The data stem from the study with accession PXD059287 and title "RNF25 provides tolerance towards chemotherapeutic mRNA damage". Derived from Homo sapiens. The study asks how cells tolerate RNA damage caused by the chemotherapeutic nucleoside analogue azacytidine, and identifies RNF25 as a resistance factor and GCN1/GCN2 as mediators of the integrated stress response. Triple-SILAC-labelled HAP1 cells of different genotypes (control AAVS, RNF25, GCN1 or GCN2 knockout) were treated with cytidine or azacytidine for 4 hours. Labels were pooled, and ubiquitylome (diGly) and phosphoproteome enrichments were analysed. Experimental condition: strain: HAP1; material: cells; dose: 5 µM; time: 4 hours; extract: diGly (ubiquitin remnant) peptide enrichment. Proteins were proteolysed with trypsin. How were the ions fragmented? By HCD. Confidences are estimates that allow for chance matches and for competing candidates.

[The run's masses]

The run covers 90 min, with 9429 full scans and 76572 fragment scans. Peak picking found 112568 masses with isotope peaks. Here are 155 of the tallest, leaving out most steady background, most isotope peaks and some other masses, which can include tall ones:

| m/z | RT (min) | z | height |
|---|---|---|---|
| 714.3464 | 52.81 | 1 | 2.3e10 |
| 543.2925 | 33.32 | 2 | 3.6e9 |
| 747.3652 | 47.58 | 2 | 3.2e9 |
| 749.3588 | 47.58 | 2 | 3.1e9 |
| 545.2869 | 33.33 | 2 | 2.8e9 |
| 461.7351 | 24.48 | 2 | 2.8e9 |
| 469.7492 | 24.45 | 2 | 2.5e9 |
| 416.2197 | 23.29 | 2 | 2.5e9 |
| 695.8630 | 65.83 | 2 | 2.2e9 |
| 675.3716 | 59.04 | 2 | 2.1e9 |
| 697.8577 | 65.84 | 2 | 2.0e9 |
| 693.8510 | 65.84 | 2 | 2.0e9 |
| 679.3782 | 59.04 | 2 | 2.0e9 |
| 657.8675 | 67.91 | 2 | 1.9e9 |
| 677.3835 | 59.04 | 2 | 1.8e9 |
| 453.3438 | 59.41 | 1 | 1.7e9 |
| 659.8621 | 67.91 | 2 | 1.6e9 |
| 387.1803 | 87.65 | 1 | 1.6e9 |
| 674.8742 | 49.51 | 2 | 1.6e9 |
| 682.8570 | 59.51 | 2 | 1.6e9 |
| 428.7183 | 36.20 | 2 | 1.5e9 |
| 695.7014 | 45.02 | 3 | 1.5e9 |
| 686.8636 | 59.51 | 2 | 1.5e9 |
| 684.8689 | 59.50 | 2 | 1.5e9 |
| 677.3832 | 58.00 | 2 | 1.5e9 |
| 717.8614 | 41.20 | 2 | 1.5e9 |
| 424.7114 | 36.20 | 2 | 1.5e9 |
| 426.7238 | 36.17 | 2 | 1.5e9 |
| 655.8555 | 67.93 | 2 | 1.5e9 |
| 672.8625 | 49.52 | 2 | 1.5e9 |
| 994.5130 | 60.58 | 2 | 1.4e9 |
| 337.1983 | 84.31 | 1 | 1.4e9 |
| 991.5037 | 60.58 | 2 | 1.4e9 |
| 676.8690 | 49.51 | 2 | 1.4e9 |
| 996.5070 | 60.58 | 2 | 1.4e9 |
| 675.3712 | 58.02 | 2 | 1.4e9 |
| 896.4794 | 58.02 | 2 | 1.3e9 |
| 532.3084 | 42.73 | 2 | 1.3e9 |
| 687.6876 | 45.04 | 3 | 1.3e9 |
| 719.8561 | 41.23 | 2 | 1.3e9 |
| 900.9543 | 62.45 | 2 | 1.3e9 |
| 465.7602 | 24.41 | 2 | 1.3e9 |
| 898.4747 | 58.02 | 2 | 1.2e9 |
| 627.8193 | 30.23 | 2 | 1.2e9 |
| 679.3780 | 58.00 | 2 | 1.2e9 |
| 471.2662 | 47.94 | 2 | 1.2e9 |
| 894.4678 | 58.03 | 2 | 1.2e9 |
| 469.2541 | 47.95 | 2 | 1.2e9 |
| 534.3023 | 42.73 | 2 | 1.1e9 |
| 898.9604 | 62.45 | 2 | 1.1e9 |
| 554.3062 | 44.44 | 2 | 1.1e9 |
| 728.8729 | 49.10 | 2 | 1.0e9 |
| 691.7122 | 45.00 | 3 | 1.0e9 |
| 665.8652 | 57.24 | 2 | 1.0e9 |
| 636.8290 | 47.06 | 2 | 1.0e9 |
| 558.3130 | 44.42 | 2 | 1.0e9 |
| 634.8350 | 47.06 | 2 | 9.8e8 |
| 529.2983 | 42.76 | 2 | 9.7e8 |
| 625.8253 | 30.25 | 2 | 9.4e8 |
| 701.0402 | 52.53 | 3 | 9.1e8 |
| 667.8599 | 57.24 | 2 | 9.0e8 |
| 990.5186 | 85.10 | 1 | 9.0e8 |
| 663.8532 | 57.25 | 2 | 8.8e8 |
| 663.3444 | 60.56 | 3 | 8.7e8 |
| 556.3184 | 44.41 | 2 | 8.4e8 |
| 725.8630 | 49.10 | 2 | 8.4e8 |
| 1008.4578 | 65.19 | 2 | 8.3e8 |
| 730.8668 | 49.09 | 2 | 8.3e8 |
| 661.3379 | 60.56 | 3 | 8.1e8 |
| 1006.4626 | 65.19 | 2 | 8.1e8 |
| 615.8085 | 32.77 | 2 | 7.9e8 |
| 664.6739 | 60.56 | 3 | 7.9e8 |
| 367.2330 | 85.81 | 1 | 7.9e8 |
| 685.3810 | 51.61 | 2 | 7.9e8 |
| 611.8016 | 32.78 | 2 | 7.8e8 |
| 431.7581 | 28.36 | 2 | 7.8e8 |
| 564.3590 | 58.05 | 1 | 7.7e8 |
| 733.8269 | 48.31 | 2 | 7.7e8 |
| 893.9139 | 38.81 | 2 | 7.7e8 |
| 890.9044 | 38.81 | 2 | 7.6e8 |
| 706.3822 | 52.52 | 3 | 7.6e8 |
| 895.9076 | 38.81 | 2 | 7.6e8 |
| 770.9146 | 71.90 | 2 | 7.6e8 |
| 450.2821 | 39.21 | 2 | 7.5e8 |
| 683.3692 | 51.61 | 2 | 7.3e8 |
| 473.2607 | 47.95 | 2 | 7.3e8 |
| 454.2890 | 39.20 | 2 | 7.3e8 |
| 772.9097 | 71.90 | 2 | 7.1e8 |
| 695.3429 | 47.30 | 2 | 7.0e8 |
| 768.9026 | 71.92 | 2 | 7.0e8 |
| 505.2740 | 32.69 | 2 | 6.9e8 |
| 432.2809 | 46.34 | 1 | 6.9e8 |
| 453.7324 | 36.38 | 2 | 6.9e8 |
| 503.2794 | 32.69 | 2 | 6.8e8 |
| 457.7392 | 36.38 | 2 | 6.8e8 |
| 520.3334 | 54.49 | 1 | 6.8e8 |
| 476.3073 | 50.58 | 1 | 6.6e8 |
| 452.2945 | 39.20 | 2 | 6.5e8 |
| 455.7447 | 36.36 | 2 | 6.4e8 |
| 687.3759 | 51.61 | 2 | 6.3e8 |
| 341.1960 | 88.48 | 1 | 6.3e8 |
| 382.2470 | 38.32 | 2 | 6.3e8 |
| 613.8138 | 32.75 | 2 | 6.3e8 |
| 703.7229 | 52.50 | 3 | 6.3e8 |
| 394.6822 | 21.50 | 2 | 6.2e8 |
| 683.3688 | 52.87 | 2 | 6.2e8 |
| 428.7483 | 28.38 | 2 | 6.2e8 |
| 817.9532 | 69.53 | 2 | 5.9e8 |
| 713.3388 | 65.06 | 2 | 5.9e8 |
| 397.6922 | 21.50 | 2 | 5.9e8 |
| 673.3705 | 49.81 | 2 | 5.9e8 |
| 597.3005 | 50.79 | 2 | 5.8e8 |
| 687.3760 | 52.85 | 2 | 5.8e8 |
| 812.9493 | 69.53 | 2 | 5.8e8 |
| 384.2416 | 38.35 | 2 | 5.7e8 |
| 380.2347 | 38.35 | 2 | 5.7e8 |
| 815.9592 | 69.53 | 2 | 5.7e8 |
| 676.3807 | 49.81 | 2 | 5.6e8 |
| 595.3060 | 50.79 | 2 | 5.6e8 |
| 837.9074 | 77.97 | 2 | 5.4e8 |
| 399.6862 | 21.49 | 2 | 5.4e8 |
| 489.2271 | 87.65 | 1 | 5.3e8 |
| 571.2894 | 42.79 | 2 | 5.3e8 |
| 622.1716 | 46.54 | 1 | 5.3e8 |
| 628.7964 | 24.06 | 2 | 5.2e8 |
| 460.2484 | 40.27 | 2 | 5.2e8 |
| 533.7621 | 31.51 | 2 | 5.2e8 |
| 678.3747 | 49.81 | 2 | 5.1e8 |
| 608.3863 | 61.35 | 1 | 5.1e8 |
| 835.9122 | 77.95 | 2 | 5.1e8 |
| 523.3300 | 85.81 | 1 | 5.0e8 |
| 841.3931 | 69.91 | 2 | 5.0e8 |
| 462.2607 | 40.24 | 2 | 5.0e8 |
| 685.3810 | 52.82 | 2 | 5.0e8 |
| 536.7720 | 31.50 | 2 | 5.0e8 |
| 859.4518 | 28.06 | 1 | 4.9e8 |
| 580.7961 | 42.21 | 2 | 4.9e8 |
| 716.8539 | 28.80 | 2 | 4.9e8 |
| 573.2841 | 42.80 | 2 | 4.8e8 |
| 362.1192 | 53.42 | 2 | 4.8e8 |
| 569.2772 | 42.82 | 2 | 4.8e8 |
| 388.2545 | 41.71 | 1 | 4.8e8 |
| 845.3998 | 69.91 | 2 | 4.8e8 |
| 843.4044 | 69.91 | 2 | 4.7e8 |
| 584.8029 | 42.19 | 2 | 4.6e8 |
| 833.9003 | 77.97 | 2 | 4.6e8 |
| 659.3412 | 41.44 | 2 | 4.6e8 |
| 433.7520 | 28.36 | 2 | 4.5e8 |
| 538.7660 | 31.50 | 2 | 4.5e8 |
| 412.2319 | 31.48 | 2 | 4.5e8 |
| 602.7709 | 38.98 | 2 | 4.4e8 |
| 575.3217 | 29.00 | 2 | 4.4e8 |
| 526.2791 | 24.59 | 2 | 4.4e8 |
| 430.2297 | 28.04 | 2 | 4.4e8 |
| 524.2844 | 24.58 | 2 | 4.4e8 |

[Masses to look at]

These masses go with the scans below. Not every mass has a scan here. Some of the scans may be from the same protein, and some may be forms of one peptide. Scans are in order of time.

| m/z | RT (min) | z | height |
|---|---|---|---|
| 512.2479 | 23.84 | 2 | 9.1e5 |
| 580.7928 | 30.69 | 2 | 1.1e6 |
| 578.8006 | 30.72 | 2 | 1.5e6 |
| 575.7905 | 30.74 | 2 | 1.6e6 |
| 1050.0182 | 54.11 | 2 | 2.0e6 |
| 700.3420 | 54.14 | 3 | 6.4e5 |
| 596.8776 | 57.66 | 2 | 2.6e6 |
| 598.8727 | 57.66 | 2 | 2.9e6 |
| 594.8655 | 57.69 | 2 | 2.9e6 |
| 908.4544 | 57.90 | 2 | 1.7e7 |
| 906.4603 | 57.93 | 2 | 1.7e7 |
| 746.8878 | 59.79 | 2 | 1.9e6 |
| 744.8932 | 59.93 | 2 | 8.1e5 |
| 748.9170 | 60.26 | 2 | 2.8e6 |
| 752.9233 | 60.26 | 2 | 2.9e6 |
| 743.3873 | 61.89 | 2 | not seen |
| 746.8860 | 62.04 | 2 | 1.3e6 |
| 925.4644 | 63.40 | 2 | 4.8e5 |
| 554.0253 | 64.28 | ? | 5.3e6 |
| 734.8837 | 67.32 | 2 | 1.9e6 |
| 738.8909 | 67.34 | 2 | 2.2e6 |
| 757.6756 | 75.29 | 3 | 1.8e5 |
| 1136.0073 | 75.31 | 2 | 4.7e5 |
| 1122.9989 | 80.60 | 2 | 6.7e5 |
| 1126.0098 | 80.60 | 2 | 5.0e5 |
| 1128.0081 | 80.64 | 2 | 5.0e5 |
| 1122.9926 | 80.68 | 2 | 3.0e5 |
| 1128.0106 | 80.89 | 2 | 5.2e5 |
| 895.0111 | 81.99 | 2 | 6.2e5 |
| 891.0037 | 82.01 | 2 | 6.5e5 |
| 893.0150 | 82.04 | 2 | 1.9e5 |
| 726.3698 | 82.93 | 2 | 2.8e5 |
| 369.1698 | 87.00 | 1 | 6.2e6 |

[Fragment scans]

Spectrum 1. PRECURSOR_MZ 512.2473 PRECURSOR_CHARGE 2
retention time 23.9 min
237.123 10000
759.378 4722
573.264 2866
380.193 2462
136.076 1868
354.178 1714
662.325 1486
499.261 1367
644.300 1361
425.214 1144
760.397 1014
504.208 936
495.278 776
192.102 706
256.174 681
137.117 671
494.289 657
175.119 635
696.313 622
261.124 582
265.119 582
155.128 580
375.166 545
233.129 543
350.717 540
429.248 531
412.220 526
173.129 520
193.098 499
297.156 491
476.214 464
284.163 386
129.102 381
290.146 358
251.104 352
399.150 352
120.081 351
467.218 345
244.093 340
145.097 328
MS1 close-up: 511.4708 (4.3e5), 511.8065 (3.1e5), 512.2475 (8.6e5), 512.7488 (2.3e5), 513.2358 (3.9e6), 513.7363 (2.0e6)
Peak annotations: 155.13 y1, 256.17 y2, 499.26 y4, 662.33 y5, 759.38 y6, 380.19 y6++, 265.12 b2, 137.12 y1-H2O, 237.12 a2, 233.13 internal YP-CO, 244.09 internal NE, 261.12 internal YP, 375.17 internal PYN, 504.21 internal PYNE, 136.08 Imm-Y
Peptide matches:
1. TYPYNETK(+8), 0.99
From: Zinc finger protein 189 (ZNF189, O75820)

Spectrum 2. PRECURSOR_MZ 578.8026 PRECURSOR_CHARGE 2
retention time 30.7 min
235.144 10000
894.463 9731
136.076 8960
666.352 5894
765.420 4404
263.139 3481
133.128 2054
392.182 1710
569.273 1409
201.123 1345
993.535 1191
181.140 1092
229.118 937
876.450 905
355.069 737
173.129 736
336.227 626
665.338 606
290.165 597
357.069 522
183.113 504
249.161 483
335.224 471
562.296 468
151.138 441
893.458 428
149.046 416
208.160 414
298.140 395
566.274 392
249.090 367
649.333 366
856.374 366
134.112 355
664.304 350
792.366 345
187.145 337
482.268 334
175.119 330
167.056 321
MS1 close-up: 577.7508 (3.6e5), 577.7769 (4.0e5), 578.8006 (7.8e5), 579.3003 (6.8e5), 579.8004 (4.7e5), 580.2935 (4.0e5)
Peak annotations: 181.14 y1, 482.27 y4, 290.17 y5++, 666.35 y6, 765.42 y7, 894.46 y8, 993.54 y9, 263.14 b2, 392.18 b3, 562.30 y5-NH3, 876.45 y8-H2O, 235.14 a2, 201.12 internal VE-CO, 229.12 internal VE, 136.08 Imm-Y
Peptide matches:
1. YVEVSPATER(+6), 0.99
From: RNA-binding protein 12 (RBM12, Q9NTZ6)

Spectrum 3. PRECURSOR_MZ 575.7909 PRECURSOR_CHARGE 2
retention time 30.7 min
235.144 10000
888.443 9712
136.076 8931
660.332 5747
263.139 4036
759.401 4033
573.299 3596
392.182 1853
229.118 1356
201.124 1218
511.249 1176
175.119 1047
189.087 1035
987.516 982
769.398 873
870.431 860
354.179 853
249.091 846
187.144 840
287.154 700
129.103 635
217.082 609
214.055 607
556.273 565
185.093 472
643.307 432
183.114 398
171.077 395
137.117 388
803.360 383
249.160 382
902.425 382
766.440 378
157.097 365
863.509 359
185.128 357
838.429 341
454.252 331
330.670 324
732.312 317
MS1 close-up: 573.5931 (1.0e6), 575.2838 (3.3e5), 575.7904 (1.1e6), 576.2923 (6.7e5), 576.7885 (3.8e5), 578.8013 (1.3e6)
Against scan 2, this peptide measures about 6.02 Da lighter. Shared peaks include that scan's b2 and b3. Moved by the same mass, divided by the ion's charge: that scan's y1 to 175.12, y5++ to 287.15, y6 to 660.33, y7 to 759.40, y8 to 888.44.
Peak annotations: 175.12 y1, 573.30 y5, 287.15 y5++, 660.33 y6, 330.67 y6++, 759.40 y7, 888.44 y8, 987.52 y9, 263.14 b2, 392.18 b3, 556.27 y5-NH3, 643.31 y6-NH3, 870.43 y8-H2O, 235.14 a2, 157.10 internal SP-CO, 185.09 internal SP, 201.12 internal VE-CO, 229.12 internal VE, 136.08 Imm-Y
Peptide matches:
1. YVEVSPATER, 0.99
From: RNA-binding protein 12 (RBM12, Q9NTZ6)

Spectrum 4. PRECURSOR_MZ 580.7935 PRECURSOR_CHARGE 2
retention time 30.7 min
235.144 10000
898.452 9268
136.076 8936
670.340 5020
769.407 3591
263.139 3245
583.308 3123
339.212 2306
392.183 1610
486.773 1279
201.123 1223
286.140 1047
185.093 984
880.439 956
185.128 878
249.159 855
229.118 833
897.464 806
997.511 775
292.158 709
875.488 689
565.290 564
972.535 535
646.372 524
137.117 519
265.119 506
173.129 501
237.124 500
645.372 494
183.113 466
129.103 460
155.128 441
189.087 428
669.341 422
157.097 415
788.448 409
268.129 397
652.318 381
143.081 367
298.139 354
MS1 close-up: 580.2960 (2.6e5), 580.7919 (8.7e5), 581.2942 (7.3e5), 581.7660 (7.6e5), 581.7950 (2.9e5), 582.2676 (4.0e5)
Compared with scan 3, this peptide measures about 10.01 Da heavier. Recurring here: scan 3's b2 and b3. Shifted by that mass, divided by the ion's charge: that scan's y1 to 185.13, y5 to 583.31, y5++ to 292.16, y6 to 670.34, y7 to 769.41.
Peak annotations: 185.13 y1, 583.31 y5, 292.16 y5++, 670.34 y6, 769.41 y7, 898.45 y8, 997.51 y9, 263.14 b2, 392.18 b3, 880.44 y8-H2O, 235.14 a2, 157.10 internal SP-CO, 185.09 internal SP, 201.12 internal VE-CO, 229.12 internal VE, 136.08 Imm-Y
Peptide matches:
1. YVEVSPATER(+10), 0.99
From: RNA-binding protein 12 (RBM12, Q9NTZ6)

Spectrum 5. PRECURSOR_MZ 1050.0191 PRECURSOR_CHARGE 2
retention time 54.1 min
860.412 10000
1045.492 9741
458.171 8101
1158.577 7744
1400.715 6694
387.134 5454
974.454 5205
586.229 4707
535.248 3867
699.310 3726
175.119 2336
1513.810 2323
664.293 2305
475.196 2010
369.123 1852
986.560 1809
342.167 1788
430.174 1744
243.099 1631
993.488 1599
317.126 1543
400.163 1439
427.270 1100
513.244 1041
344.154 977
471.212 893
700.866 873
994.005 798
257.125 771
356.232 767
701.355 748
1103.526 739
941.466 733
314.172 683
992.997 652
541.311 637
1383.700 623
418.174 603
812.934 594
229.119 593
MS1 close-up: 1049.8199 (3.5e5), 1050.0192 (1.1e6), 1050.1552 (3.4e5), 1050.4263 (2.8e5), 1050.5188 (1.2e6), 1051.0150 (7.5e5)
Peak annotations: 175.12 y1, 535.25 y5, 664.29 y6, 860.41 y8, 974.45 y9, 1045.49 y10, 1158.58 y11, 1400.72 y12, 700.87 y12++, 1513.81 y13, 387.13 b4, 458.17 b5, 586.23 b6, 699.31 b7, 1383.70 y12-NH3, 369.12 b4-H2O, 430.17 a5, 229.12 internal VE, 257.13 internal GAQ, 356.23 internal IK(gg), 427.27 internal K(gg)IA, 541.31 internal K(gg)IAN
Peptide matches:
1. (pyro)-QMSGAQIK(gg)IANPVEGSTDR, 0.99
From: Poly(rC)-binding protein 2 (PCBP2, Q15366)

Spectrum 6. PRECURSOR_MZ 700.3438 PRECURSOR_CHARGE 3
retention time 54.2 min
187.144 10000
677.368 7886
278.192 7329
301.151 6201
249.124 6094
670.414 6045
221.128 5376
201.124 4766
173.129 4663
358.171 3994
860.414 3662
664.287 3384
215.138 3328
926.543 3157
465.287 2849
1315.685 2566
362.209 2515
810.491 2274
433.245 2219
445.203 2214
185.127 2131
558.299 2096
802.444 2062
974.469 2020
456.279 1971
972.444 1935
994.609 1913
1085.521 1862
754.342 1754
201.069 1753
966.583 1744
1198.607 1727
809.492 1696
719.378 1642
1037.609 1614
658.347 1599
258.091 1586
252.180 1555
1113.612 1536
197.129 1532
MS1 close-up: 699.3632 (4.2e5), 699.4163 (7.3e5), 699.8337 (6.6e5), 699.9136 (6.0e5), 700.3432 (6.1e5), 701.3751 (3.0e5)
The same neutral mass as scan 5, in a different charge state and at about the same time. The peaks in common include that scan's y6, y8 and y9.
Peak annotations: 664.29 y6, 860.41 y8, 974.47 y9
Peptide matches:
1. (pyro)-QMSGAQIK(gg)IANPVEGSTDR, 0.60
2. other, 0.40
From: Poly(rC)-binding protein 2 (PCBP2, Q15366), if the peptide is right

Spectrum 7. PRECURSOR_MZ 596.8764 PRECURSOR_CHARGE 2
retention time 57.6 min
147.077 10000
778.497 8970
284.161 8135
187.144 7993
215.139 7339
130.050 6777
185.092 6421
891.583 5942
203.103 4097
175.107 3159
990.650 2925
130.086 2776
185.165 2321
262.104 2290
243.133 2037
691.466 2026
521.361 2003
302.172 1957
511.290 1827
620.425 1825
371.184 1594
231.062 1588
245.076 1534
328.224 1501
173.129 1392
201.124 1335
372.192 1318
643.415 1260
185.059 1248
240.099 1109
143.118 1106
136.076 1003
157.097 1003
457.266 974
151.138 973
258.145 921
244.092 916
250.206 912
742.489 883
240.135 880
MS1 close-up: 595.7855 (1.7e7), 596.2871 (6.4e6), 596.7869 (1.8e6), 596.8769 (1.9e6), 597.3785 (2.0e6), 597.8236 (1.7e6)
Peak annotations: 151.14 y1, 250.21 y2, 521.36 y5, 620.43 y6, 691.47 y7, 778.50 y8, 891.58 y9, 990.65 y10, 203.10 b2, 302.17 b3, 185.09 b2-H2O, 284.16 b3-H2O, 175.11 a2, 157.10 internal VG, 173.13 internal TV-CO, 187.14 internal TI-CO, 201.12 internal TV, 215.14 internal TI, 240.14 internal SAV-H2O, 258.15 internal SAV
Peptide matches:
1. TTVISAVGTIVK(+4), 0.99
From: SAP30-binding protein (SAP30BP, Q9UHR5)

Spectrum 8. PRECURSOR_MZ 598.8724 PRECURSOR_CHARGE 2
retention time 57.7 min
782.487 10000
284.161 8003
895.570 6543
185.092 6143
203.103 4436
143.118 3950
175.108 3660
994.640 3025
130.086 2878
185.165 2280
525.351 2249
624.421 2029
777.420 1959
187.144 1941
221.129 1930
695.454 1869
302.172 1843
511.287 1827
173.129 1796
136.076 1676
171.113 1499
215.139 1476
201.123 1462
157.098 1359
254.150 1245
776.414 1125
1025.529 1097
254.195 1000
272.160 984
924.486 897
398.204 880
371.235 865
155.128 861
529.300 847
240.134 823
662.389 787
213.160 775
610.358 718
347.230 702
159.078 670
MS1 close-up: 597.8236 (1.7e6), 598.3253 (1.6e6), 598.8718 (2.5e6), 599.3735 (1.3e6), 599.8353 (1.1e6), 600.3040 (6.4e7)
Relative to scan 7, this peptide measures about 3.99 Da heavier. Shared peaks include scan 7's b2 and b3. Moved by the same mass: scan 7's y1 to 155.13, y2 to 254.20, y5 to 525.35, y6 to 624.42, y7 to 695.45.
Peak annotations: 155.13 y1, 254.20 y2, 525.35 y5, 624.42 y6, 695.45 y7, 782.49 y8, 895.57 y9, 994.64 y10, 203.10 b2, 302.17 b3, 185.09 b2-H2O, 284.16 b3-H2O, 175.11 a2, 143.12 internal AV-CO, 157.10 internal VG, 159.08 internal SA, 171.11 internal AV, 173.13 internal TV-CO, 185.17 internal VI-CO, 187.14 internal TI-CO, 201.12 internal TV, 213.16 internal VI, 215.14 internal TI, 254.15 internal ISA-H2O, 272.16 internal ISA
Peptide matches:
1. TTVISAVGTIVK(+8), 0.99
From: SAP30-binding protein (SAP30BP, Q9UHR5)

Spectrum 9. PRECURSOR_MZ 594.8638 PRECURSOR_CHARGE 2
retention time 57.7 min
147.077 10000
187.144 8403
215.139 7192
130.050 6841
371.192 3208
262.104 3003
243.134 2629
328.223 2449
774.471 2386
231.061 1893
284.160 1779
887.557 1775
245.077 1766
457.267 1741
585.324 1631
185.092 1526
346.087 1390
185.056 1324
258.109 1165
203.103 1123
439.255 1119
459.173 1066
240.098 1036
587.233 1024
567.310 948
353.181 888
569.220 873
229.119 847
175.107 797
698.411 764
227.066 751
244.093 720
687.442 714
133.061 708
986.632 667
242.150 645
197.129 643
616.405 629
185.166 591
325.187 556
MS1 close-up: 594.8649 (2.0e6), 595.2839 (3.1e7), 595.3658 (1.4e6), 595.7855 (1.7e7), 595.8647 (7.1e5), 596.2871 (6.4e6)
Against scan 7, the neutral mass is about 4.03 Da lighter. Recurring here: that scan's b2. Shifted by that mass: scan 7's y6 to 616.41, y7 to 687.44, y8 to 774.47, y9 to 887.56, y10 to 986.63.
Peak annotations: 616.41 y6, 687.44 y7, 774.47 y8, 887.56 y9, 986.63 y10, 203.10 b2, 185.09 b2-H2O, 284.16 b3-H2O, 175.11 a2
Peptide matches:
1. TTVISAVGTIVK, 0.90
From: SAP30-binding protein (SAP30BP, Q9UHR5)
Further peaks fit a co-eluting peptide: TLLEQLDDDQ [z=2] - 147.08 y1, 215.14 b2, 262.10 y2, 328.22 b3, 457.27 b4, 585.32 b5, 698.41 b6

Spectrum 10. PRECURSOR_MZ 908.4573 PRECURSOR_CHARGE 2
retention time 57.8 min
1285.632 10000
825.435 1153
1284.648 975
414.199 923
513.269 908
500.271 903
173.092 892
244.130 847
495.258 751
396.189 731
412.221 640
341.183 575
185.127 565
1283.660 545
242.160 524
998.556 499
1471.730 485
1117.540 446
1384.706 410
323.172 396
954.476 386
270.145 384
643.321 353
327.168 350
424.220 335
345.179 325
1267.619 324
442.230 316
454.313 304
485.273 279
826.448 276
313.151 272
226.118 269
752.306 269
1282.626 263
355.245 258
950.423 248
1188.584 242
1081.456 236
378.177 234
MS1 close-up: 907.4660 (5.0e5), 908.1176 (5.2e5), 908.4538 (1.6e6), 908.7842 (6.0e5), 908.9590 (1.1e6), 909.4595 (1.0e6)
Peak annotations: 185.13 y1, 500.27 y4, 825.44 y7, 954.48 y8, 1117.54 y9, 1188.58 y10, 1285.63 y11, 643.32 y11++, 1384.71 y12, 1471.73 y13, 173.09 b2, 244.13 b3, 345.18 b4, 1267.62 y11-H2O, 226.12 b3-H2O, 327.17 b4-H2O, 414.20 b5-H2O, 513.27 b6-H2O
Peptide matches:
1. TAATSVPAYEPLDSLDR(+10), 0.99
From: RNA-binding protein 15 (RBM15, Q96T37)

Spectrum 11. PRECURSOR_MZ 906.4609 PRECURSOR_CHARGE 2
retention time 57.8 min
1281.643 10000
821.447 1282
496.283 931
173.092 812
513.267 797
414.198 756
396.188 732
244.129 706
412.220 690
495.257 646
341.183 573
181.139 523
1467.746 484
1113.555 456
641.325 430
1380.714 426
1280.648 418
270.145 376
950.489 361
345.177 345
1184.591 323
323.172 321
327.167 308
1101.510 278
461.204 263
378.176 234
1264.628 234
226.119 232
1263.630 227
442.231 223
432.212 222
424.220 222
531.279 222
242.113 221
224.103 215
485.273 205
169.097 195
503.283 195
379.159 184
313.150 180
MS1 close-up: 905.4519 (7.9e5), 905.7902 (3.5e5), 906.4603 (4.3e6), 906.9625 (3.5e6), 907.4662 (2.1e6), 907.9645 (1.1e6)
Against scan 10, this peptide measures about 3.99 Da lighter. Shared peaks include that scan's b2, b3 and b4. Shifted by that mass: scan 10's y1 to 181.14, y4 to 496.28, y7 to 821.45, y8 to 950.49, y9 to 1113.56.
Peak annotations: 181.14 y1, 496.28 y4, 821.45 y7, 950.49 y8, 1113.56 y9, 1184.59 y10, 1281.64 y11, 641.33 y11++, 1380.71 y12, 1467.75 y13, 173.09 b2, 244.13 b3, 345.18 b4, 432.21 b5, 531.28 b6, 1263.63 y11-H2O, 1264.63 y11-NH3, 226.12 b3-H2O, 327.17 b4-H2O, 414.20 b5-H2O, 513.27 b6-H2O, 503.28 a6, 169.10 internal PA, 461.20 internal PAYE
Peptide matches:
1. TAATSVPAYEPLDSLDR(+6), 0.99
From: RNA-binding protein 15 (RBM15, Q96T37)

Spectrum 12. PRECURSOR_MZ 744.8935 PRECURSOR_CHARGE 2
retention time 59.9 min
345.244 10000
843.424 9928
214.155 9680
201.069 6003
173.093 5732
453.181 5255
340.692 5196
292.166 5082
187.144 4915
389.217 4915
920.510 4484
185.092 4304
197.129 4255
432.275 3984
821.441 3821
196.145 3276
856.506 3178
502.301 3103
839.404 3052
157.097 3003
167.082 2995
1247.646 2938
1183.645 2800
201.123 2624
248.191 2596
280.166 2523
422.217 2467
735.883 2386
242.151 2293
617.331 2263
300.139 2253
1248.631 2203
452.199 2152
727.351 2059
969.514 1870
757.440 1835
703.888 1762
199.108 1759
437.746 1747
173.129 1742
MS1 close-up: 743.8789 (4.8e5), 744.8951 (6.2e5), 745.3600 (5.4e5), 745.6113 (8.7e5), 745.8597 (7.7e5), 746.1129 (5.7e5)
Peak annotations: 248.19 y2, 345.24 y3, 432.28 y4, 821.44 y7, 920.51 y8, 1247.65 y10, 242.15 b2, 757.44 y7-CH4SO, 856.51 y8-CH4SO, 452.20 b3-H2O, 453.18 b3-NH3, 214.16 a2, 735.88 precursor-H2O++
Peptide matches:
1. QIC[+125.0477]VVM[+15.9949]LESPPK[+4.0251], 0.85
2. other, 0.15
From: a variant or close relative of Poly(rC)-binding protein 2 (PCBP2, Q15366)

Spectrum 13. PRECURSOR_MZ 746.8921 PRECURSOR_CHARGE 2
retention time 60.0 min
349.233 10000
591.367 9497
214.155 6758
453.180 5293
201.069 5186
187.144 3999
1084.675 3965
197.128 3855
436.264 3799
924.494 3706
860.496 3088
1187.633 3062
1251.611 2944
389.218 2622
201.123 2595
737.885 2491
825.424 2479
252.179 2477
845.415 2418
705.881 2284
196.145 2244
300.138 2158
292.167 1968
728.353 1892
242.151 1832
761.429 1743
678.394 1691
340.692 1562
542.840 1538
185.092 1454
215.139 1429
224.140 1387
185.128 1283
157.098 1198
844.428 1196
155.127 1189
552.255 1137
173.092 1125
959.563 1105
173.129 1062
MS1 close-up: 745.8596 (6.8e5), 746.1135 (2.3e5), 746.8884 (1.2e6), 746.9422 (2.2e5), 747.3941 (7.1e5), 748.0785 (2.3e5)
Relative to scan 12, the neutral mass is about 4.00 Da heavier. The peaks in common include that scan's b2. Moved by the same mass: scan 12's y3 to 349.23, y4 to 436.26, y7 to 825.42, y8 to 924.49.
Peak annotations: 155.13 y1, 252.18 y2, 349.23 y3, 436.26 y4, 678.39 y6, 825.42 y7, 924.49 y8, 1251.61 y10, 242.15 b2, 761.43 y7-CH4SO, 860.50 y8-CH4SO, 959.56 y9-CH4SO, 224.14 b2-H2O, 453.18 b3-NH3, 552.26 b4-NH3, 214.16 a2, 737.89 precursor-H2O++, 157.10 internal SP-CO, 185.09 internal SP
Peptide matches:
1. QIC[+125.0477]VVM[+15.9949]LESPPK[+8.0142], 0.90
From: a variant or close relative of Poly(rC)-binding protein 2 (PCBP2, Q15366)

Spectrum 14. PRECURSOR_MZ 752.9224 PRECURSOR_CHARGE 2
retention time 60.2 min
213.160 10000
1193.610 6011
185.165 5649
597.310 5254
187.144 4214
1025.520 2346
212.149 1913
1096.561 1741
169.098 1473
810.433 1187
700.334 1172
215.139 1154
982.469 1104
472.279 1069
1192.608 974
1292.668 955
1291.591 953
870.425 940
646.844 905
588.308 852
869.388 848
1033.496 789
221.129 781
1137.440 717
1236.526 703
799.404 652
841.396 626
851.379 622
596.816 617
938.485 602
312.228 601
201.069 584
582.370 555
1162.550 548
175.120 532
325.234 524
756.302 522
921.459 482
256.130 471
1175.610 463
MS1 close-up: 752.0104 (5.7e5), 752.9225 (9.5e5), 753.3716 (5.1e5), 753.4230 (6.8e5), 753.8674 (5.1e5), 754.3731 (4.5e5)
Peak annotations: 212.15 y2, 325.23 y3, 582.37 y6, 810.43 y7, 938.49 y8, 1025.52 y9, 1096.56 y10, 1193.61 y11, 597.31 y11++, 1292.67 y12, 646.84 y12++, 213.16 b2, 312.23 b3, 921.46 y8-NH3, 1175.61 y11-H2O, 588.31 y11-H2O++, 185.17 a2, 169.10 internal PA, 256.13 internal PAS
Peptide matches:
1. LVVPASQC[+125.0477]GSLIGK[+8.0142], 0.90
From: Poly(rC)-binding protein 2 (PCBP2, Q15366) (or a close relative)

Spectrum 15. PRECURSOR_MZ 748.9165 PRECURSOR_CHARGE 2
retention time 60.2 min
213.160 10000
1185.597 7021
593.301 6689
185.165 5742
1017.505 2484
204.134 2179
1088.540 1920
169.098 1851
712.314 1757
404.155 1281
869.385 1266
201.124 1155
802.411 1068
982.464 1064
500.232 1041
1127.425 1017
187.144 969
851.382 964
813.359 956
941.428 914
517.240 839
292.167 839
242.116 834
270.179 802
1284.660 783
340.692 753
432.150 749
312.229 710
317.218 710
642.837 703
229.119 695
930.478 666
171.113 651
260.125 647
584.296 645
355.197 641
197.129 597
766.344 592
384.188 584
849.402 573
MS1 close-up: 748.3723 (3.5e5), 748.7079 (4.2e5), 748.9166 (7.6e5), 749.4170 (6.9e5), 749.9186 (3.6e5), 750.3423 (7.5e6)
Relative to scan 14, the neutral mass is about 8.01 Da lighter. Shared peaks include that scan's b2 and b3. Moved by the same mass: scan 14's y2 to 204.13, y3 to 317.22, y7 to 802.41, y8 to 930.48, y9 to 1017.51.
Peak annotations: 204.13 y2, 317.22 y3, 802.41 y7, 930.48 y8, 1017.51 y9, 1088.54 y10, 1185.60 y11, 593.30 y11++, 1284.66 y12, 642.84 y12++, 213.16 b2, 312.23 b3, 584.30 y11-H2O++, 185.17 a2, 169.10 internal PA, 171.11 internal IG, 197.13 internal VP, 201.12 internal SL, 355.20 internal VPAS, 384.19 internal PASQ
Peptide matches:
1. LVVPASQC[+125.0477]GSLIGK, 0.90
From: Poly(rC)-binding protein 2 (PCBP2, Q15366) (or a close relative)

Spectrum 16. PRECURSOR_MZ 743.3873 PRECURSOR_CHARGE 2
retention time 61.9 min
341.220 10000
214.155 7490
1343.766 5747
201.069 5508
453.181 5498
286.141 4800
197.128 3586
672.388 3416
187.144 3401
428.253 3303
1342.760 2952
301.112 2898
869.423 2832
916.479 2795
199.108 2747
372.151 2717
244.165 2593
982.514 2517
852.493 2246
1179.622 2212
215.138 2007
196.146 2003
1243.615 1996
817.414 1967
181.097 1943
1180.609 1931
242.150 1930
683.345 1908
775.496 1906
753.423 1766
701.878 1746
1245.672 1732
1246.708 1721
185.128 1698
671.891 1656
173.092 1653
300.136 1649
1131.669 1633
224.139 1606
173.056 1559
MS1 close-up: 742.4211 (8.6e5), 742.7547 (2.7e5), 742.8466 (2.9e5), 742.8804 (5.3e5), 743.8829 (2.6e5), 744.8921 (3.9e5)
Peak annotations: 244.17 y2, 341.22 y3, 428.25 y4, 817.41 y7, 916.48 y8, 1243.62 y10, 242.15 b2, 224.14 b2-H2O, 453.18 b3-NH3, 214.16 a2
Peptide matches:
1. QIC[+125.0477]VVM[+15.9949]LESPPK via the M+1 peak, 0.65
2. other, 0.35
From: a variant or close relative of Poly(rC)-binding protein 2 (PCBP2, Q15366), if the peptide is right

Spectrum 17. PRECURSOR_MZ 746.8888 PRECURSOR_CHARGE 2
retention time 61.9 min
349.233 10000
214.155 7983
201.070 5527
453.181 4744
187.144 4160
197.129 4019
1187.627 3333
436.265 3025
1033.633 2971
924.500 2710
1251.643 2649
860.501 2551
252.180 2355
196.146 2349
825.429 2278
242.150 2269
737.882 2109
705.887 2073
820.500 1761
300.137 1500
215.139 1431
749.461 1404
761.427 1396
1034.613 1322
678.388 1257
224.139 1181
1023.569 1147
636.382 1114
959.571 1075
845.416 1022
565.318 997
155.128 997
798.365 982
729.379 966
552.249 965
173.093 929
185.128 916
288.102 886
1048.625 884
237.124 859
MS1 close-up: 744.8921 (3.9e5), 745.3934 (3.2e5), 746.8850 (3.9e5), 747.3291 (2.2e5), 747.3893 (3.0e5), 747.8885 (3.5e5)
The same precursor as scan 13, but 2 min later. Recurring here: that scan's b2, y1, y2, y3, y4, y6, y7 and y8.
Peak annotations: 155.13 y1, 252.18 y2, 349.23 y3, 436.27 y4, 678.39 y6, 825.43 y7, 924.50 y8, 1023.57 y9, 1251.64 y10, 242.15 b2, 761.43 y7-CH4SO, 860.50 y8-CH4SO, 959.57 y9-CH4SO, 1187.63 y10-CH4SO, 224.14 b2-H2O, 453.18 b3-NH3, 552.25 b4-NH3, 798.37 b6-NH3, 214.16 a2, 737.88 precursor-H2O++
Peptide matches:
1. QIC[+125.0477]VVM[+15.9949]LESPPK[+8.0142], 0.90
From: a variant or close relative of Poly(rC)-binding protein 2 (PCBP2, Q15366)

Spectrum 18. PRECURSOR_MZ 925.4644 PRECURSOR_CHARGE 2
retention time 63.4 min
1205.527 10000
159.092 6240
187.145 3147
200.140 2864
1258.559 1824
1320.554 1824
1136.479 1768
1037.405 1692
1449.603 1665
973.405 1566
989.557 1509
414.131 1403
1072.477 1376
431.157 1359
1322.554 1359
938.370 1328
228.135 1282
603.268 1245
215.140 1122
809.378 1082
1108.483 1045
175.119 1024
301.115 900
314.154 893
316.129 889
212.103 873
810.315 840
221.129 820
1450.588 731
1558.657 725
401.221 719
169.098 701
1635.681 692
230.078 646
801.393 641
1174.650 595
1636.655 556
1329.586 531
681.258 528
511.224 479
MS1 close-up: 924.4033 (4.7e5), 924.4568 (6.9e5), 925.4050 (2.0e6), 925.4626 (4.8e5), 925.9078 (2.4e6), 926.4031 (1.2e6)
Peak annotations: 989.56 y8, 1174.65 y10, 801.39 y14++, 221.13 a2
Peptide matches:
1. TFPNSEANPLNAYYLK(+8), 0.60
2. other, 0.40
From: Rotatin (RTTN, Q86VV8), if the peptide is right

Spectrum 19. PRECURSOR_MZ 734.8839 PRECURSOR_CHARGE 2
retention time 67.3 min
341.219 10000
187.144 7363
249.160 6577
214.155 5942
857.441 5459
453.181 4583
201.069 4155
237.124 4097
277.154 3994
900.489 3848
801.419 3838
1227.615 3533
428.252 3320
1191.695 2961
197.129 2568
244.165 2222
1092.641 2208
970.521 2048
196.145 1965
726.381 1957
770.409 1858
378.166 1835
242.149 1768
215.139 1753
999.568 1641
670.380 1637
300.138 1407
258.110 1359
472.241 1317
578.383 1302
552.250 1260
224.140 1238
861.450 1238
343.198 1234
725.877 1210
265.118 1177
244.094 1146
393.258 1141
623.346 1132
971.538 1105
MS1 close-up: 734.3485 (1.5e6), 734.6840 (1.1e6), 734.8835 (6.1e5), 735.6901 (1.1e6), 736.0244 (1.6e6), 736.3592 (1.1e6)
Compared with scan 12, this peptide measures about 20.02 Da lighter. Shared peaks include scan 12's b2. Moved by the same mass: scan 12's y7 to 801.42, y8 to 900.49, y10 to 1227.62.
Peak annotations: 244.17 y2, 341.22 y3, 428.25 y4, 670.38 y6, 801.42 y7, 900.49 y8, 1227.62 y10, 242.15 b2, 224.14 b2-H2O, 453.18 b3-NH3, 552.25 b4-NH3, 214.16 a2, 725.88 precursor-H2O++, 726.38 precursor-H2O++ isotope
Peptide matches:
1. QIC[+125.0477]VVMLESPPK, 0.90
From: a variant or close relative of Poly(rC)-binding protein 2 (PCBP2, Q15366)
Further peaks fit a co-eluting peptide: TIQEADQDGDSAISFTEFVK [z=3] - 215.14 b2, 343.20 b3, 472.24 b4, 623.35 y5, 770.41 y6, 857.44 y7, 970.52 y8

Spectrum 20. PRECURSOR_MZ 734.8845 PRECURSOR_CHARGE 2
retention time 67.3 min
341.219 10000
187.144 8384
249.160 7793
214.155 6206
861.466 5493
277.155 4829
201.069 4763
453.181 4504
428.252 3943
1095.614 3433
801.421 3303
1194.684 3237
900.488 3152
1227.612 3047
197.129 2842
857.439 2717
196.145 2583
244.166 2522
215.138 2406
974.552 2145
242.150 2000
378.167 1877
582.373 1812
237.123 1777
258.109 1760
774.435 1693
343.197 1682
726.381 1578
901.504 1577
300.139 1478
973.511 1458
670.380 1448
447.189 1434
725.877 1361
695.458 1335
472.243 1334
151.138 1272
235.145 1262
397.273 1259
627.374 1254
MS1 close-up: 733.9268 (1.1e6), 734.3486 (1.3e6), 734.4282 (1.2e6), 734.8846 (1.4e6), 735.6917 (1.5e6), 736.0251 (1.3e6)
Same precursor as scan 19 and at about the same time. Recurring here: that scan's b2, y2, y3, y4, y6, y7, y8 and y10.
Peak annotations: 244.17 y2, 341.22 y3, 428.25 y4, 670.38 y6, 801.42 y7, 900.49 y8, 1227.61 y10, 242.15 b2, 453.18 b3-NH3, 214.16 a2, 725.88 precursor-H2O++, 726.38 precursor-H2O++ isotope
Peptide matches:
1. QIC[+125.0477]VVMLESPPK, 0.90
From: a variant or close relative of Poly(rC)-binding protein 2 (PCBP2, Q15366)

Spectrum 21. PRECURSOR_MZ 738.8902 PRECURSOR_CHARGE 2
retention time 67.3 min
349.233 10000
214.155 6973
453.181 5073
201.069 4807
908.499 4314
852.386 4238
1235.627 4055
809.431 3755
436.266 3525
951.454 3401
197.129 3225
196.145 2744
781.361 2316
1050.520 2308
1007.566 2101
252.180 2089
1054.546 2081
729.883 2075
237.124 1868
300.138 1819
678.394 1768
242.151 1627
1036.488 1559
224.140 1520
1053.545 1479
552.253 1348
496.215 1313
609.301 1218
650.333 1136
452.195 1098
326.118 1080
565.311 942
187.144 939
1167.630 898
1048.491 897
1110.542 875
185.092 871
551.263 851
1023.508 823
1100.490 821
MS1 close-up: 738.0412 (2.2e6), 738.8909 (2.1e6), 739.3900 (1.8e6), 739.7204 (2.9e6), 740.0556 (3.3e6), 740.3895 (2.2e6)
Relative to scan 20, the neutral mass is about 8.01 Da heavier. Recurring here: that scan's b2. Moved by the same mass: that scan's y2 to 252.18, y3 to 349.23, y4 to 436.27, y6 to 678.39, y7 to 809.43.
Peak annotations: 252.18 y2, 349.23 y3, 436.27 y4, 565.31 y5, 678.39 y6, 809.43 y7, 908.50 y8, 1007.57 y9, 1235.63 y10, 242.15 b2, 224.14 b2-H2O, 452.20 b3-H2O, 453.18 b3-NH3, 551.26 b4-H2O, 552.25 b4-NH3, 650.33 b5-H2O, 781.36 b6-H2O, 1023.51 b8-H2O, 1110.54 b9-H2O, 214.16 a2, 729.88 precursor-H2O++, 185.09 internal SP
Peptide matches:
1. QIC[+125.0477]VVMLESPPK[+8.0142], 0.90
From: a variant or close relative of Poly(rC)-binding protein 2 (PCBP2, Q15366)

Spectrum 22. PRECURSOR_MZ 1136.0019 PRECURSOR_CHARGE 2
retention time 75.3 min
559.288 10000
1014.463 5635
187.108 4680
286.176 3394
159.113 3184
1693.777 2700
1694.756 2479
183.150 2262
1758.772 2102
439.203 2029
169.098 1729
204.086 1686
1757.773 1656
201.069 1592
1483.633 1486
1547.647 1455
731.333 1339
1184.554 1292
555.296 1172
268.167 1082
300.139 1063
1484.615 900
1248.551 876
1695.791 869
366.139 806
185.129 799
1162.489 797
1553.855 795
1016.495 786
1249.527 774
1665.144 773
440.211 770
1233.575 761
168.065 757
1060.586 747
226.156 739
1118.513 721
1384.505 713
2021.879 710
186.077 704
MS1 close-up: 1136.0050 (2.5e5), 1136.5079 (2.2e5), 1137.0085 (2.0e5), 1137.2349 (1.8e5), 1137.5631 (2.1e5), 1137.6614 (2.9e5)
Peak annotations: 185.13 y1, 559.29 y4, 731.33 y6, 1014.46 y8, 1248.55 y10, 1547.65 y12, 1757.77 y14, 187.11 b2, 286.18 b3, 1483.63 y12-CH4SO, 1693.78 y14-CH4SO, 169.10 b2-H2O, 268.17 b3-H2O, 159.11 a2, 439.20 internal C[+125.0477]PI, 1758.77 y14 isotope
Peptide matches:
1. SVVC[+125.0477]PIC[+125.0477]ASM[+15.9949]PWGDPNYR[+10.0083], 0.90
From: E3 ubiquitin-protein ligase RNF114 (RNF114, Q9Y508)

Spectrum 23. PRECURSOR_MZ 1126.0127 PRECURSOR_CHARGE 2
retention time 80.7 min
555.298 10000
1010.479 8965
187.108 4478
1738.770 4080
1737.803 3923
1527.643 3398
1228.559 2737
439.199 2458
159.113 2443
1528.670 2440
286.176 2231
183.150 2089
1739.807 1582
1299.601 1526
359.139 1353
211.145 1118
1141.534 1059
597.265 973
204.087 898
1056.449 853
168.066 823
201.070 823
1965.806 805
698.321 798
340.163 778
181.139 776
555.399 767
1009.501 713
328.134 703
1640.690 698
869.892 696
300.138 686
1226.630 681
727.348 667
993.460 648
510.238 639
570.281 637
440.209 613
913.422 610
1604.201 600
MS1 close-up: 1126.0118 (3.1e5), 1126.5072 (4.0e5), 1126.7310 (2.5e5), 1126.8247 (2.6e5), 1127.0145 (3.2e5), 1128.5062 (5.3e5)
Relative to scan 22, this peptide measures about 19.98 Da lighter. The peaks in common include that scan's b2 and b3. Shifted by that mass: scan 22's y10 to 1228.56, y12 to 1527.64, y14 to 1737.80.
Peak annotations: 181.14 y1, 555.30 y4, 727.35 y6, 913.42 y7, 1010.48 y8, 1141.53 y9, 1228.56 y10, 1299.60 y11, 1527.64 y12, 1737.80 y14, 187.11 b2, 286.18 b3, 993.46 y8-NH3, 159.11 a2, 183.15 internal PI-CO, 211.15 internal PI, 300.14 internal VC[+125.0477]-CO, 328.13 internal VC[+125.0477], 439.20 internal C[+125.0477]PI, 510.24 internal PIC[+125.0477]A
Peptide matches:
1. SVVC[+125.0477]PIC[+125.0477]ASMPWGDPNYR[+6.0201], 0.90
From: E3 ubiquitin-protein ligase RNF114 (RNF114, Q9Y508)

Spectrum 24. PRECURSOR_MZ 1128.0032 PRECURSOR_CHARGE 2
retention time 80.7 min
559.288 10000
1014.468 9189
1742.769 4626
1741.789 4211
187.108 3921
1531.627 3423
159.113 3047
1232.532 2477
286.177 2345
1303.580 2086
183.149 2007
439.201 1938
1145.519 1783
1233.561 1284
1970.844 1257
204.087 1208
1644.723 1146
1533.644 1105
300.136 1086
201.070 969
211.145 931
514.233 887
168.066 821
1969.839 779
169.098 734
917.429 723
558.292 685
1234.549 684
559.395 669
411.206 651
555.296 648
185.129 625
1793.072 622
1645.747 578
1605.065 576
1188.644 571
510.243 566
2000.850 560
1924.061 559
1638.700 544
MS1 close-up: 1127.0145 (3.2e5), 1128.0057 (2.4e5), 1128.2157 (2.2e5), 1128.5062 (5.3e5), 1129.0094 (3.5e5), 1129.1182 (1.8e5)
Relative to scan 22, this peptide measures about 16.00 Da lighter. Shared peaks include that scan's b2, b3, y1, y4 and y8. Shifted by that mass: scan 22's y10 to 1232.53, y12 to 1531.63, y14 to 1741.79.
Peak annotations: 185.13 y1, 559.29 y4, 917.43 y7, 1014.47 y8, 1145.52 y9, 1232.53 y10, 1303.58 y11, 1531.63 y12, 1644.72 y13, 1741.79 y14, 1969.84 y15, 187.11 b2, 286.18 b3, 514.23 b4, 169.10 b2-H2O, 159.11 a2, 183.15 internal PI-CO, 211.15 internal PI, 439.20 internal C[+125.0477]PI, 510.24 internal PIC[+125.0477]A, 1970.84 y15 isotope
Peptide matches:
1. SVVC[+125.0477]PIC[+125.0477]ASMPWGDPNYR[+10.0083], 0.90
From: E3 ubiquitin-protein ligase RNF114 (RNF114, Q9Y508)

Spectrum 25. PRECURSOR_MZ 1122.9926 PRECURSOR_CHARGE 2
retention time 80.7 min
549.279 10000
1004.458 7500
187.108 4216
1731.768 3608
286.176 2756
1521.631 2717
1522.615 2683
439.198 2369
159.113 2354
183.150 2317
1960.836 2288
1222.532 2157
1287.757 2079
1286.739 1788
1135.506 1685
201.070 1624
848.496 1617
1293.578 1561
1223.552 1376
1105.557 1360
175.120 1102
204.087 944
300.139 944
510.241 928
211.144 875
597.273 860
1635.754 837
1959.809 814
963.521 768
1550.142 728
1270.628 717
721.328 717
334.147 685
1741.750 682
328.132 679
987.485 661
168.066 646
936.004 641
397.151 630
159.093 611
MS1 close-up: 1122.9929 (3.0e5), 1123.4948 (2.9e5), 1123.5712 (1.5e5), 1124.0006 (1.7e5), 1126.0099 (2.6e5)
Compared with scan 23, the neutral mass is about 6.04 Da lighter. Recurring here: that scan's b2 and b3. Shifted by that mass: scan 23's y8 to 1004.46, y9 to 1135.51, y10 to 1222.53, y11 to 1293.58, y12 to 1521.63.
Peak annotations: 175.12 y1, 549.28 y4, 721.33 y6, 1004.46 y8, 1135.51 y9, 1222.53 y10, 1293.58 y11, 1521.63 y12, 1731.77 y14, 1959.81 y15, 187.11 b2, 286.18 b3, 159.11 a2, 183.15 internal PI-CO, 211.14 internal PI, 300.14 internal VC[+125.0477]-CO, 328.13 internal VC[+125.0477], 439.20 internal C[+125.0477]PI, 510.24 internal PIC[+125.0477]A, 597.27 internal PIC[+125.0477]AS, 159.09 Imm-W
Peptide matches:
1. SVVC[+125.0477]PIC[+125.0477]ASMPWGDPNYR, 0.90
From: E3 ubiquitin-protein ligase RNF114 (RNF114, Q9Y508)

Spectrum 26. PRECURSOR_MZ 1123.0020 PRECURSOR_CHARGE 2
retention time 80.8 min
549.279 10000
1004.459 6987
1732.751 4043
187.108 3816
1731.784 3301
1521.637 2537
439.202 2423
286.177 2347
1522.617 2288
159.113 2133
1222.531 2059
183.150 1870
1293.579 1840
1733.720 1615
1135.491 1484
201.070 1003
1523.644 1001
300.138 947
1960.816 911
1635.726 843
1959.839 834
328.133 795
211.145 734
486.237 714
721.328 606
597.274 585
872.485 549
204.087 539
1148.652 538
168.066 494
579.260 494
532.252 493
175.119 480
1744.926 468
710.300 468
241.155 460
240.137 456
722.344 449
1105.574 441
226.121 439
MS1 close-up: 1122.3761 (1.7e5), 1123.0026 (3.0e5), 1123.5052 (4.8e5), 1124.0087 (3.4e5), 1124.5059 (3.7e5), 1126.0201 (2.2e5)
Same precursor as scan 25 and at about the same time. Recurring here: scan 25's y6, y8, y9, y10, y11, y12, y14 and y15.
Peak annotations: 175.12 y1, 549.28 y4, 721.33 y6, 1004.46 y8, 1135.49 y9, 1222.53 y10, 1293.58 y11, 1521.64 y12, 1731.78 y14, 1959.84 y15, 187.11 b2, 286.18 b3, 532.25 y4-NH3, 159.11 a2, 183.15 internal PI-CO, 211.15 internal PI, 300.14 internal VC[+125.0477]-CO, 328.13 internal VC[+125.0477], 439.20 internal C[+125.0477]PI, 597.27 internal PIC[+125.0477]AS
Peptide matches:
1. SVVC[+125.0477]PIC[+125.0477]ASMPWGDPNYR, 0.90
From: E3 ubiquitin-protein ligase RNF114 (RNF114, Q9Y508)

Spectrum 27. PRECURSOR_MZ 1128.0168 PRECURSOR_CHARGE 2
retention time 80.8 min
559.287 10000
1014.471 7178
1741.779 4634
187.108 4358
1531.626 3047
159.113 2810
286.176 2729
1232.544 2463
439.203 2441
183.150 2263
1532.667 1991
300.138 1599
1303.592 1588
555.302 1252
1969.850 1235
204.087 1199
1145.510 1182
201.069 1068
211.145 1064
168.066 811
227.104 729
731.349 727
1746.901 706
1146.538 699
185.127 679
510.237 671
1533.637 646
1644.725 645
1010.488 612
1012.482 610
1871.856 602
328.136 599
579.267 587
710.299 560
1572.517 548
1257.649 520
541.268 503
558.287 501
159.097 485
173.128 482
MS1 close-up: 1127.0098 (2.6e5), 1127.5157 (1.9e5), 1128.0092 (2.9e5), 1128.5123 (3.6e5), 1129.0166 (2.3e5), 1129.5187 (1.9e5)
Same precursor as scan 24 and at about the same time. The peaks in common include that scan's y8, y9, y10, y11, y12, y13, y14 and y15.
Peak annotations: 185.13 y1, 559.29 y4, 731.35 y6, 1014.47 y8, 1145.51 y9, 1232.54 y10, 1303.59 y11, 1531.63 y12, 1644.73 y13, 1741.78 y14, 1969.85 y15, 187.11 b2, 286.18 b3, 159.11 a2, 183.15 internal PI-CO, 211.15 internal PI, 300.14 internal VC[+125.0477]-CO, 328.14 internal VC[+125.0477], 439.20 internal C[+125.0477]PI, 510.24 internal PIC[+125.0477]A
Peptide matches:
1. SVVC[+125.0477]PIC[+125.0477]ASMPWGDPNYR[+10.0083], 0.90
From: E3 ubiquitin-protein ligase RNF114 (RNF114, Q9Y508)

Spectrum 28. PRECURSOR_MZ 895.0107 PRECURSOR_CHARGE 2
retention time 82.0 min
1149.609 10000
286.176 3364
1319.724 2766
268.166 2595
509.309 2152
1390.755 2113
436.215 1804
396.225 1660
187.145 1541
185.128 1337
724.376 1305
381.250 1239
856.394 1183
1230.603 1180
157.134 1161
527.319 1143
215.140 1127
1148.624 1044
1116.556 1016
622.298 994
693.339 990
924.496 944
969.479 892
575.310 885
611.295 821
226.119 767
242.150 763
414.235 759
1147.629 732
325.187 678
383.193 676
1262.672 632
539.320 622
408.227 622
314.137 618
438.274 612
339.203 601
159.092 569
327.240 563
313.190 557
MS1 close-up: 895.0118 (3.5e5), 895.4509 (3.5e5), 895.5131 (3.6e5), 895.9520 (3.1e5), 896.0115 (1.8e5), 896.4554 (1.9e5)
Peak annotations: 611.30 y4, 724.38 y5, 924.50 y7, 1149.61 y9, 575.31 y9++, 1319.72 y11, 1390.76 y12, 185.13 b2, 286.18 b3, 527.32 b6, 268.17 b3-H2O, 381.25 b4-H2O, 509.31 b6-H2O, 157.13 a2, 187.15 internal IT-CO, 215.14 internal IT, 226.12 internal PQ, 242.15 internal IAG, 339.20 internal IPQ, 396.23 internal GIPQ, 539.32 internal PQSII
Peptide matches:
1. AITIAGIPQSIIEC[+125.0477]VK[+8.0142], 0.90
From: Poly(rC)-binding protein 2 (PCBP2, Q15366)

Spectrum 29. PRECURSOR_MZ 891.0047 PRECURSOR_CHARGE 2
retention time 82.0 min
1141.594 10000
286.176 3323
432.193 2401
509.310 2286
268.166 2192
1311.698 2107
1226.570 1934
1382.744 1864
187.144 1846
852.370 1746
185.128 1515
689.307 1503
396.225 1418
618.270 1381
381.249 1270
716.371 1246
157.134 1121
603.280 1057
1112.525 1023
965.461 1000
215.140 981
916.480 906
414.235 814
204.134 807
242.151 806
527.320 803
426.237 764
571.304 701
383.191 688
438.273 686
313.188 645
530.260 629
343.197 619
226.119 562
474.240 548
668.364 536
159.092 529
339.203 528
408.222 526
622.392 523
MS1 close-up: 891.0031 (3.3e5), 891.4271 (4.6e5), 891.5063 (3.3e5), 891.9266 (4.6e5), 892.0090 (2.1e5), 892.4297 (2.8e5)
Compared with scan 28, the neutral mass is about 8.01 Da lighter. The peaks in common include that scan's b2, b3 and b6. Shifted by that mass, divided by the ion's charge: that scan's y4 to 603.28, y5 to 716.37, y7 to 916.48, y9 to 1141.59, y9++ to 571.30.
Peak annotations: 474.24 y3, 603.28 y4, 716.37 y5, 916.48 y7, 1141.59 y9, 571.30 y9++, 1311.70 y11, 1382.74 y12, 185.13 b2, 286.18 b3, 527.32 b6, 268.17 b3-H2O, 381.25 b4-H2O, 509.31 b6-H2O, 622.39 b7-H2O, 157.13 a2, 187.14 internal IT-CO, 215.14 internal IT, 226.12 internal PQ, 242.15 internal IAG, 339.20 internal IPQ, 343.20 internal TIAG, 396.23 internal GIPQ, 426.24 internal IPQS, 668.36 internal PQSIIE
Peptide matches:
1. AITIAGIPQSIIEC[+125.0477]VK, 0.90
From: Poly(rC)-binding protein 2 (PCBP2, Q15366)

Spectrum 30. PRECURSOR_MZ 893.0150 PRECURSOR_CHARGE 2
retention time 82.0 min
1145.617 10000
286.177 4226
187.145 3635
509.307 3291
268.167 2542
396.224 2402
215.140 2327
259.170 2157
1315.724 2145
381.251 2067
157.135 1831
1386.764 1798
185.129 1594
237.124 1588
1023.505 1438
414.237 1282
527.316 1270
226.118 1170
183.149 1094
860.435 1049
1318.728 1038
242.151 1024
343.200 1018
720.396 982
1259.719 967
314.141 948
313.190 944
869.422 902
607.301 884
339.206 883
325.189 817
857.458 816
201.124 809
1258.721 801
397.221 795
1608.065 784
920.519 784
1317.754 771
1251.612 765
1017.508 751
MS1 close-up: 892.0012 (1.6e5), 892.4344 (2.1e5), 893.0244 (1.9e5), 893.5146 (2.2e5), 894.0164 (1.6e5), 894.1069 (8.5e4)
Relative to scan 29, the neutral mass is about 4.02 Da heavier. Shared peaks include that scan's b2, b3 and b6. Shifted by that mass: scan 29's y4 to 607.30, y5 to 720.40, y7 to 920.52, y9 to 1145.62, y11 to 1315.72.
Peak annotations: 607.30 y4, 720.40 y5, 920.52 y7, 1145.62 y9, 1258.72 y10, 1315.72 y11, 1386.76 y12, 185.13 b2, 286.18 b3, 527.32 b6, 268.17 b3-H2O, 381.25 b4-H2O, 509.31 b6-H2O, 157.14 a2, 187.15 internal IT-CO, 201.12 internal SI, 215.14 internal IT, 226.12 internal PQ, 242.15 internal IAG, 339.21 internal IPQ, 343.20 internal TIAG, 396.22 internal GIPQ, 1259.72 y10 isotope
Peptide matches:
1. AITIAGIPQSIIEC[+125.0477]VK[+4.0251], 0.90
From: Poly(rC)-binding protein 2 (PCBP2, Q15366)

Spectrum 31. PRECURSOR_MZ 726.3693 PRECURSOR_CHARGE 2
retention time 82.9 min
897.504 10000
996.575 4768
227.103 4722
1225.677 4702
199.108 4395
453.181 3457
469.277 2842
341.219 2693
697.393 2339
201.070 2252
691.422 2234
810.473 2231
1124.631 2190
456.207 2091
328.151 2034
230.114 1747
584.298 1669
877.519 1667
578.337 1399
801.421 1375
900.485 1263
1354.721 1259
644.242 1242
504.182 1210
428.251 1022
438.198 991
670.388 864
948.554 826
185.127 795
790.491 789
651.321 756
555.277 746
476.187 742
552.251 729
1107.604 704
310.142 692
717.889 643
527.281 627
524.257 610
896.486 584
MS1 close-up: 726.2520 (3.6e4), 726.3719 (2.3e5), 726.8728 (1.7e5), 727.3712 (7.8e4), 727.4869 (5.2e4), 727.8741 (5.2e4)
Relative to scan 19, the neutral mass is about 17.03 Da lighter. Recurring here: scan 19's y3, y4, y7 and y8.
Peak annotations: 341.22 y3, 428.25 y4, 801.42 y7, 900.49 y8, 453.18 b3, 552.25 b4, 651.32 b5, 524.26 a4
Peptide matches:
1. [-17.0265]-QIC[+125.0477]VVMLESPPK, 0.90
From: a variant or close relative of Poly(rC)-binding protein 2 (PCBP2, Q15366)

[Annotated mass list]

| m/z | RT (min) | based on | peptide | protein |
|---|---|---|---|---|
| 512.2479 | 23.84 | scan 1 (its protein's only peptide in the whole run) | TYPYNETK(+8) | ZNF189 (rests on one peptide) |
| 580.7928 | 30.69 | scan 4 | YVEVSPATER(+10) | RBM12 |
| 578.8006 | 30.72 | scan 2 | YVEVSPATER(+6) | RBM12 |
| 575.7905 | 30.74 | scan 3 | YVEVSPATER | RBM12 |
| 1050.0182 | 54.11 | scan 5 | (pyro)-QMSGAQIK(gg)IANPVEGSTDR | PCBP2 |
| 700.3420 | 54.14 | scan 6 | (pyro)-QMSGAQIK(gg)IANPVEGSTDR (uncertain) | PCBP2, if the peptide is right |
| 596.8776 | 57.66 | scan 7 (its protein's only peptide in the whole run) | TTVISAVGTIVK(+4) | SAP30BP (rests on one peptide) |
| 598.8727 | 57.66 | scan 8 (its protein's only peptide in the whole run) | TTVISAVGTIVK(+8) | SAP30BP (rests on one peptide) |
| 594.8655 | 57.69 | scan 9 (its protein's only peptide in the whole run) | TTVISAVGTIVK | SAP30BP (rests on one peptide) |
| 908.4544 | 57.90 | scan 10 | TAATSVPAYEPLDSLDR(+10) | RBM15 |
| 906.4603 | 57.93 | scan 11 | TAATSVPAYEPLDSLDR(+6) | RBM15 |
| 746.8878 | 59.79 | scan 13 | QIC[+125.0477]VVM[+15.9949]LESPPK[+8.0142] | a variant or close relative of PCBP2 |
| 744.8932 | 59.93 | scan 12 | QIC[+125.0477]VVM[+15.9949]LESPPK[+4.0251] | a variant or close relative of PCBP2 |
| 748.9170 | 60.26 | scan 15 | LVVPASQC[+125.0477]GSLIGK | PCBP2 (or a close relative) |
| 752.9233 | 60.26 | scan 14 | LVVPASQC[+125.0477]GSLIGK[+8.0142] | PCBP2 (or a close relative) |
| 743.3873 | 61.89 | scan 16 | QIC[+125.0477]VVM[+15.9949]LESPPK via the M+1 peak (uncertain) | a variant or close relative of PCBP2, if the peptide is right |
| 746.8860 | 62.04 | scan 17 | QIC[+125.0477]VVM[+15.9949]LESPPK[+8.0142] | a variant or close relative of PCBP2 |
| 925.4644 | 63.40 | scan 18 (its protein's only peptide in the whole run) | TFPNSEANPLNAYYLK(+8) (uncertain) | RTTN, if the peptide is right (rests on one peptide) |
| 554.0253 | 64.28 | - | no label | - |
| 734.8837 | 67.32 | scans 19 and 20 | QIC[+125.0477]VVMLESPPK | a variant or close relative of PCBP2 |
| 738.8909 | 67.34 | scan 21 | QIC[+125.0477]VVMLESPPK[+8.0142] | a variant or close relative of PCBP2 |
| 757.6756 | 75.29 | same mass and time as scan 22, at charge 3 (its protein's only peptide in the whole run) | SVVC[+125.0477]PIC[+125.0477]ASM[+15.9949]PWGDPNYR[+10.0083] | RNF114 (rests on one peptide) |
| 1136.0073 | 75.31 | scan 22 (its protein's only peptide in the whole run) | SVVC[+125.0477]PIC[+125.0477]ASM[+15.9949]PWGDPNYR[+10.0083] | RNF114 (rests on one peptide) |
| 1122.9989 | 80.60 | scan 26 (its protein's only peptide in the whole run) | SVVC[+125.0477]PIC[+125.0477]ASMPWGDPNYR | RNF114 (rests on one peptide) |
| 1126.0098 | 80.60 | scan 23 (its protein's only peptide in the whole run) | SVVC[+125.0477]PIC[+125.0477]ASMPWGDPNYR[+6.0201] | RNF114 (rests on one peptide) |
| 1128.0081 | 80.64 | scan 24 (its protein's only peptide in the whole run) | SVVC[+125.0477]PIC[+125.0477]ASMPWGDPNYR[+10.0083] | RNF114 (rests on one peptide) |
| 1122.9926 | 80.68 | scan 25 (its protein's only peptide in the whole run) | SVVC[+125.0477]PIC[+125.0477]ASMPWGDPNYR | RNF114 (rests on one peptide) |
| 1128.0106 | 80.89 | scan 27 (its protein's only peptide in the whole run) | SVVC[+125.0477]PIC[+125.0477]ASMPWGDPNYR[+10.0083] | RNF114 (rests on one peptide) |
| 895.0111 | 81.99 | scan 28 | AITIAGIPQSIIEC[+125.0477]VK[+8.0142] | PCBP2 |
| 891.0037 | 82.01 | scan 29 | AITIAGIPQSIIEC[+125.0477]VK | PCBP2 |
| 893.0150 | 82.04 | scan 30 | AITIAGIPQSIIEC[+125.0477]VK[+4.0251] | PCBP2 |
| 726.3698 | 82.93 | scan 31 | [-17.0265]-QIC[+125.0477]VVMLESPPK | a variant or close relative of PCBP2 |
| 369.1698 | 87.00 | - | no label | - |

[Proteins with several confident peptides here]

- Scans 5, 12, 13, 14, 15, 17, 19, 20, 21, 28, 29, 30 and 31: 4 peptides of Poly(rC)-binding protein 2 (PCBP2, Q15366) or of its close relatives. Scans 6 and 16 may belong here too.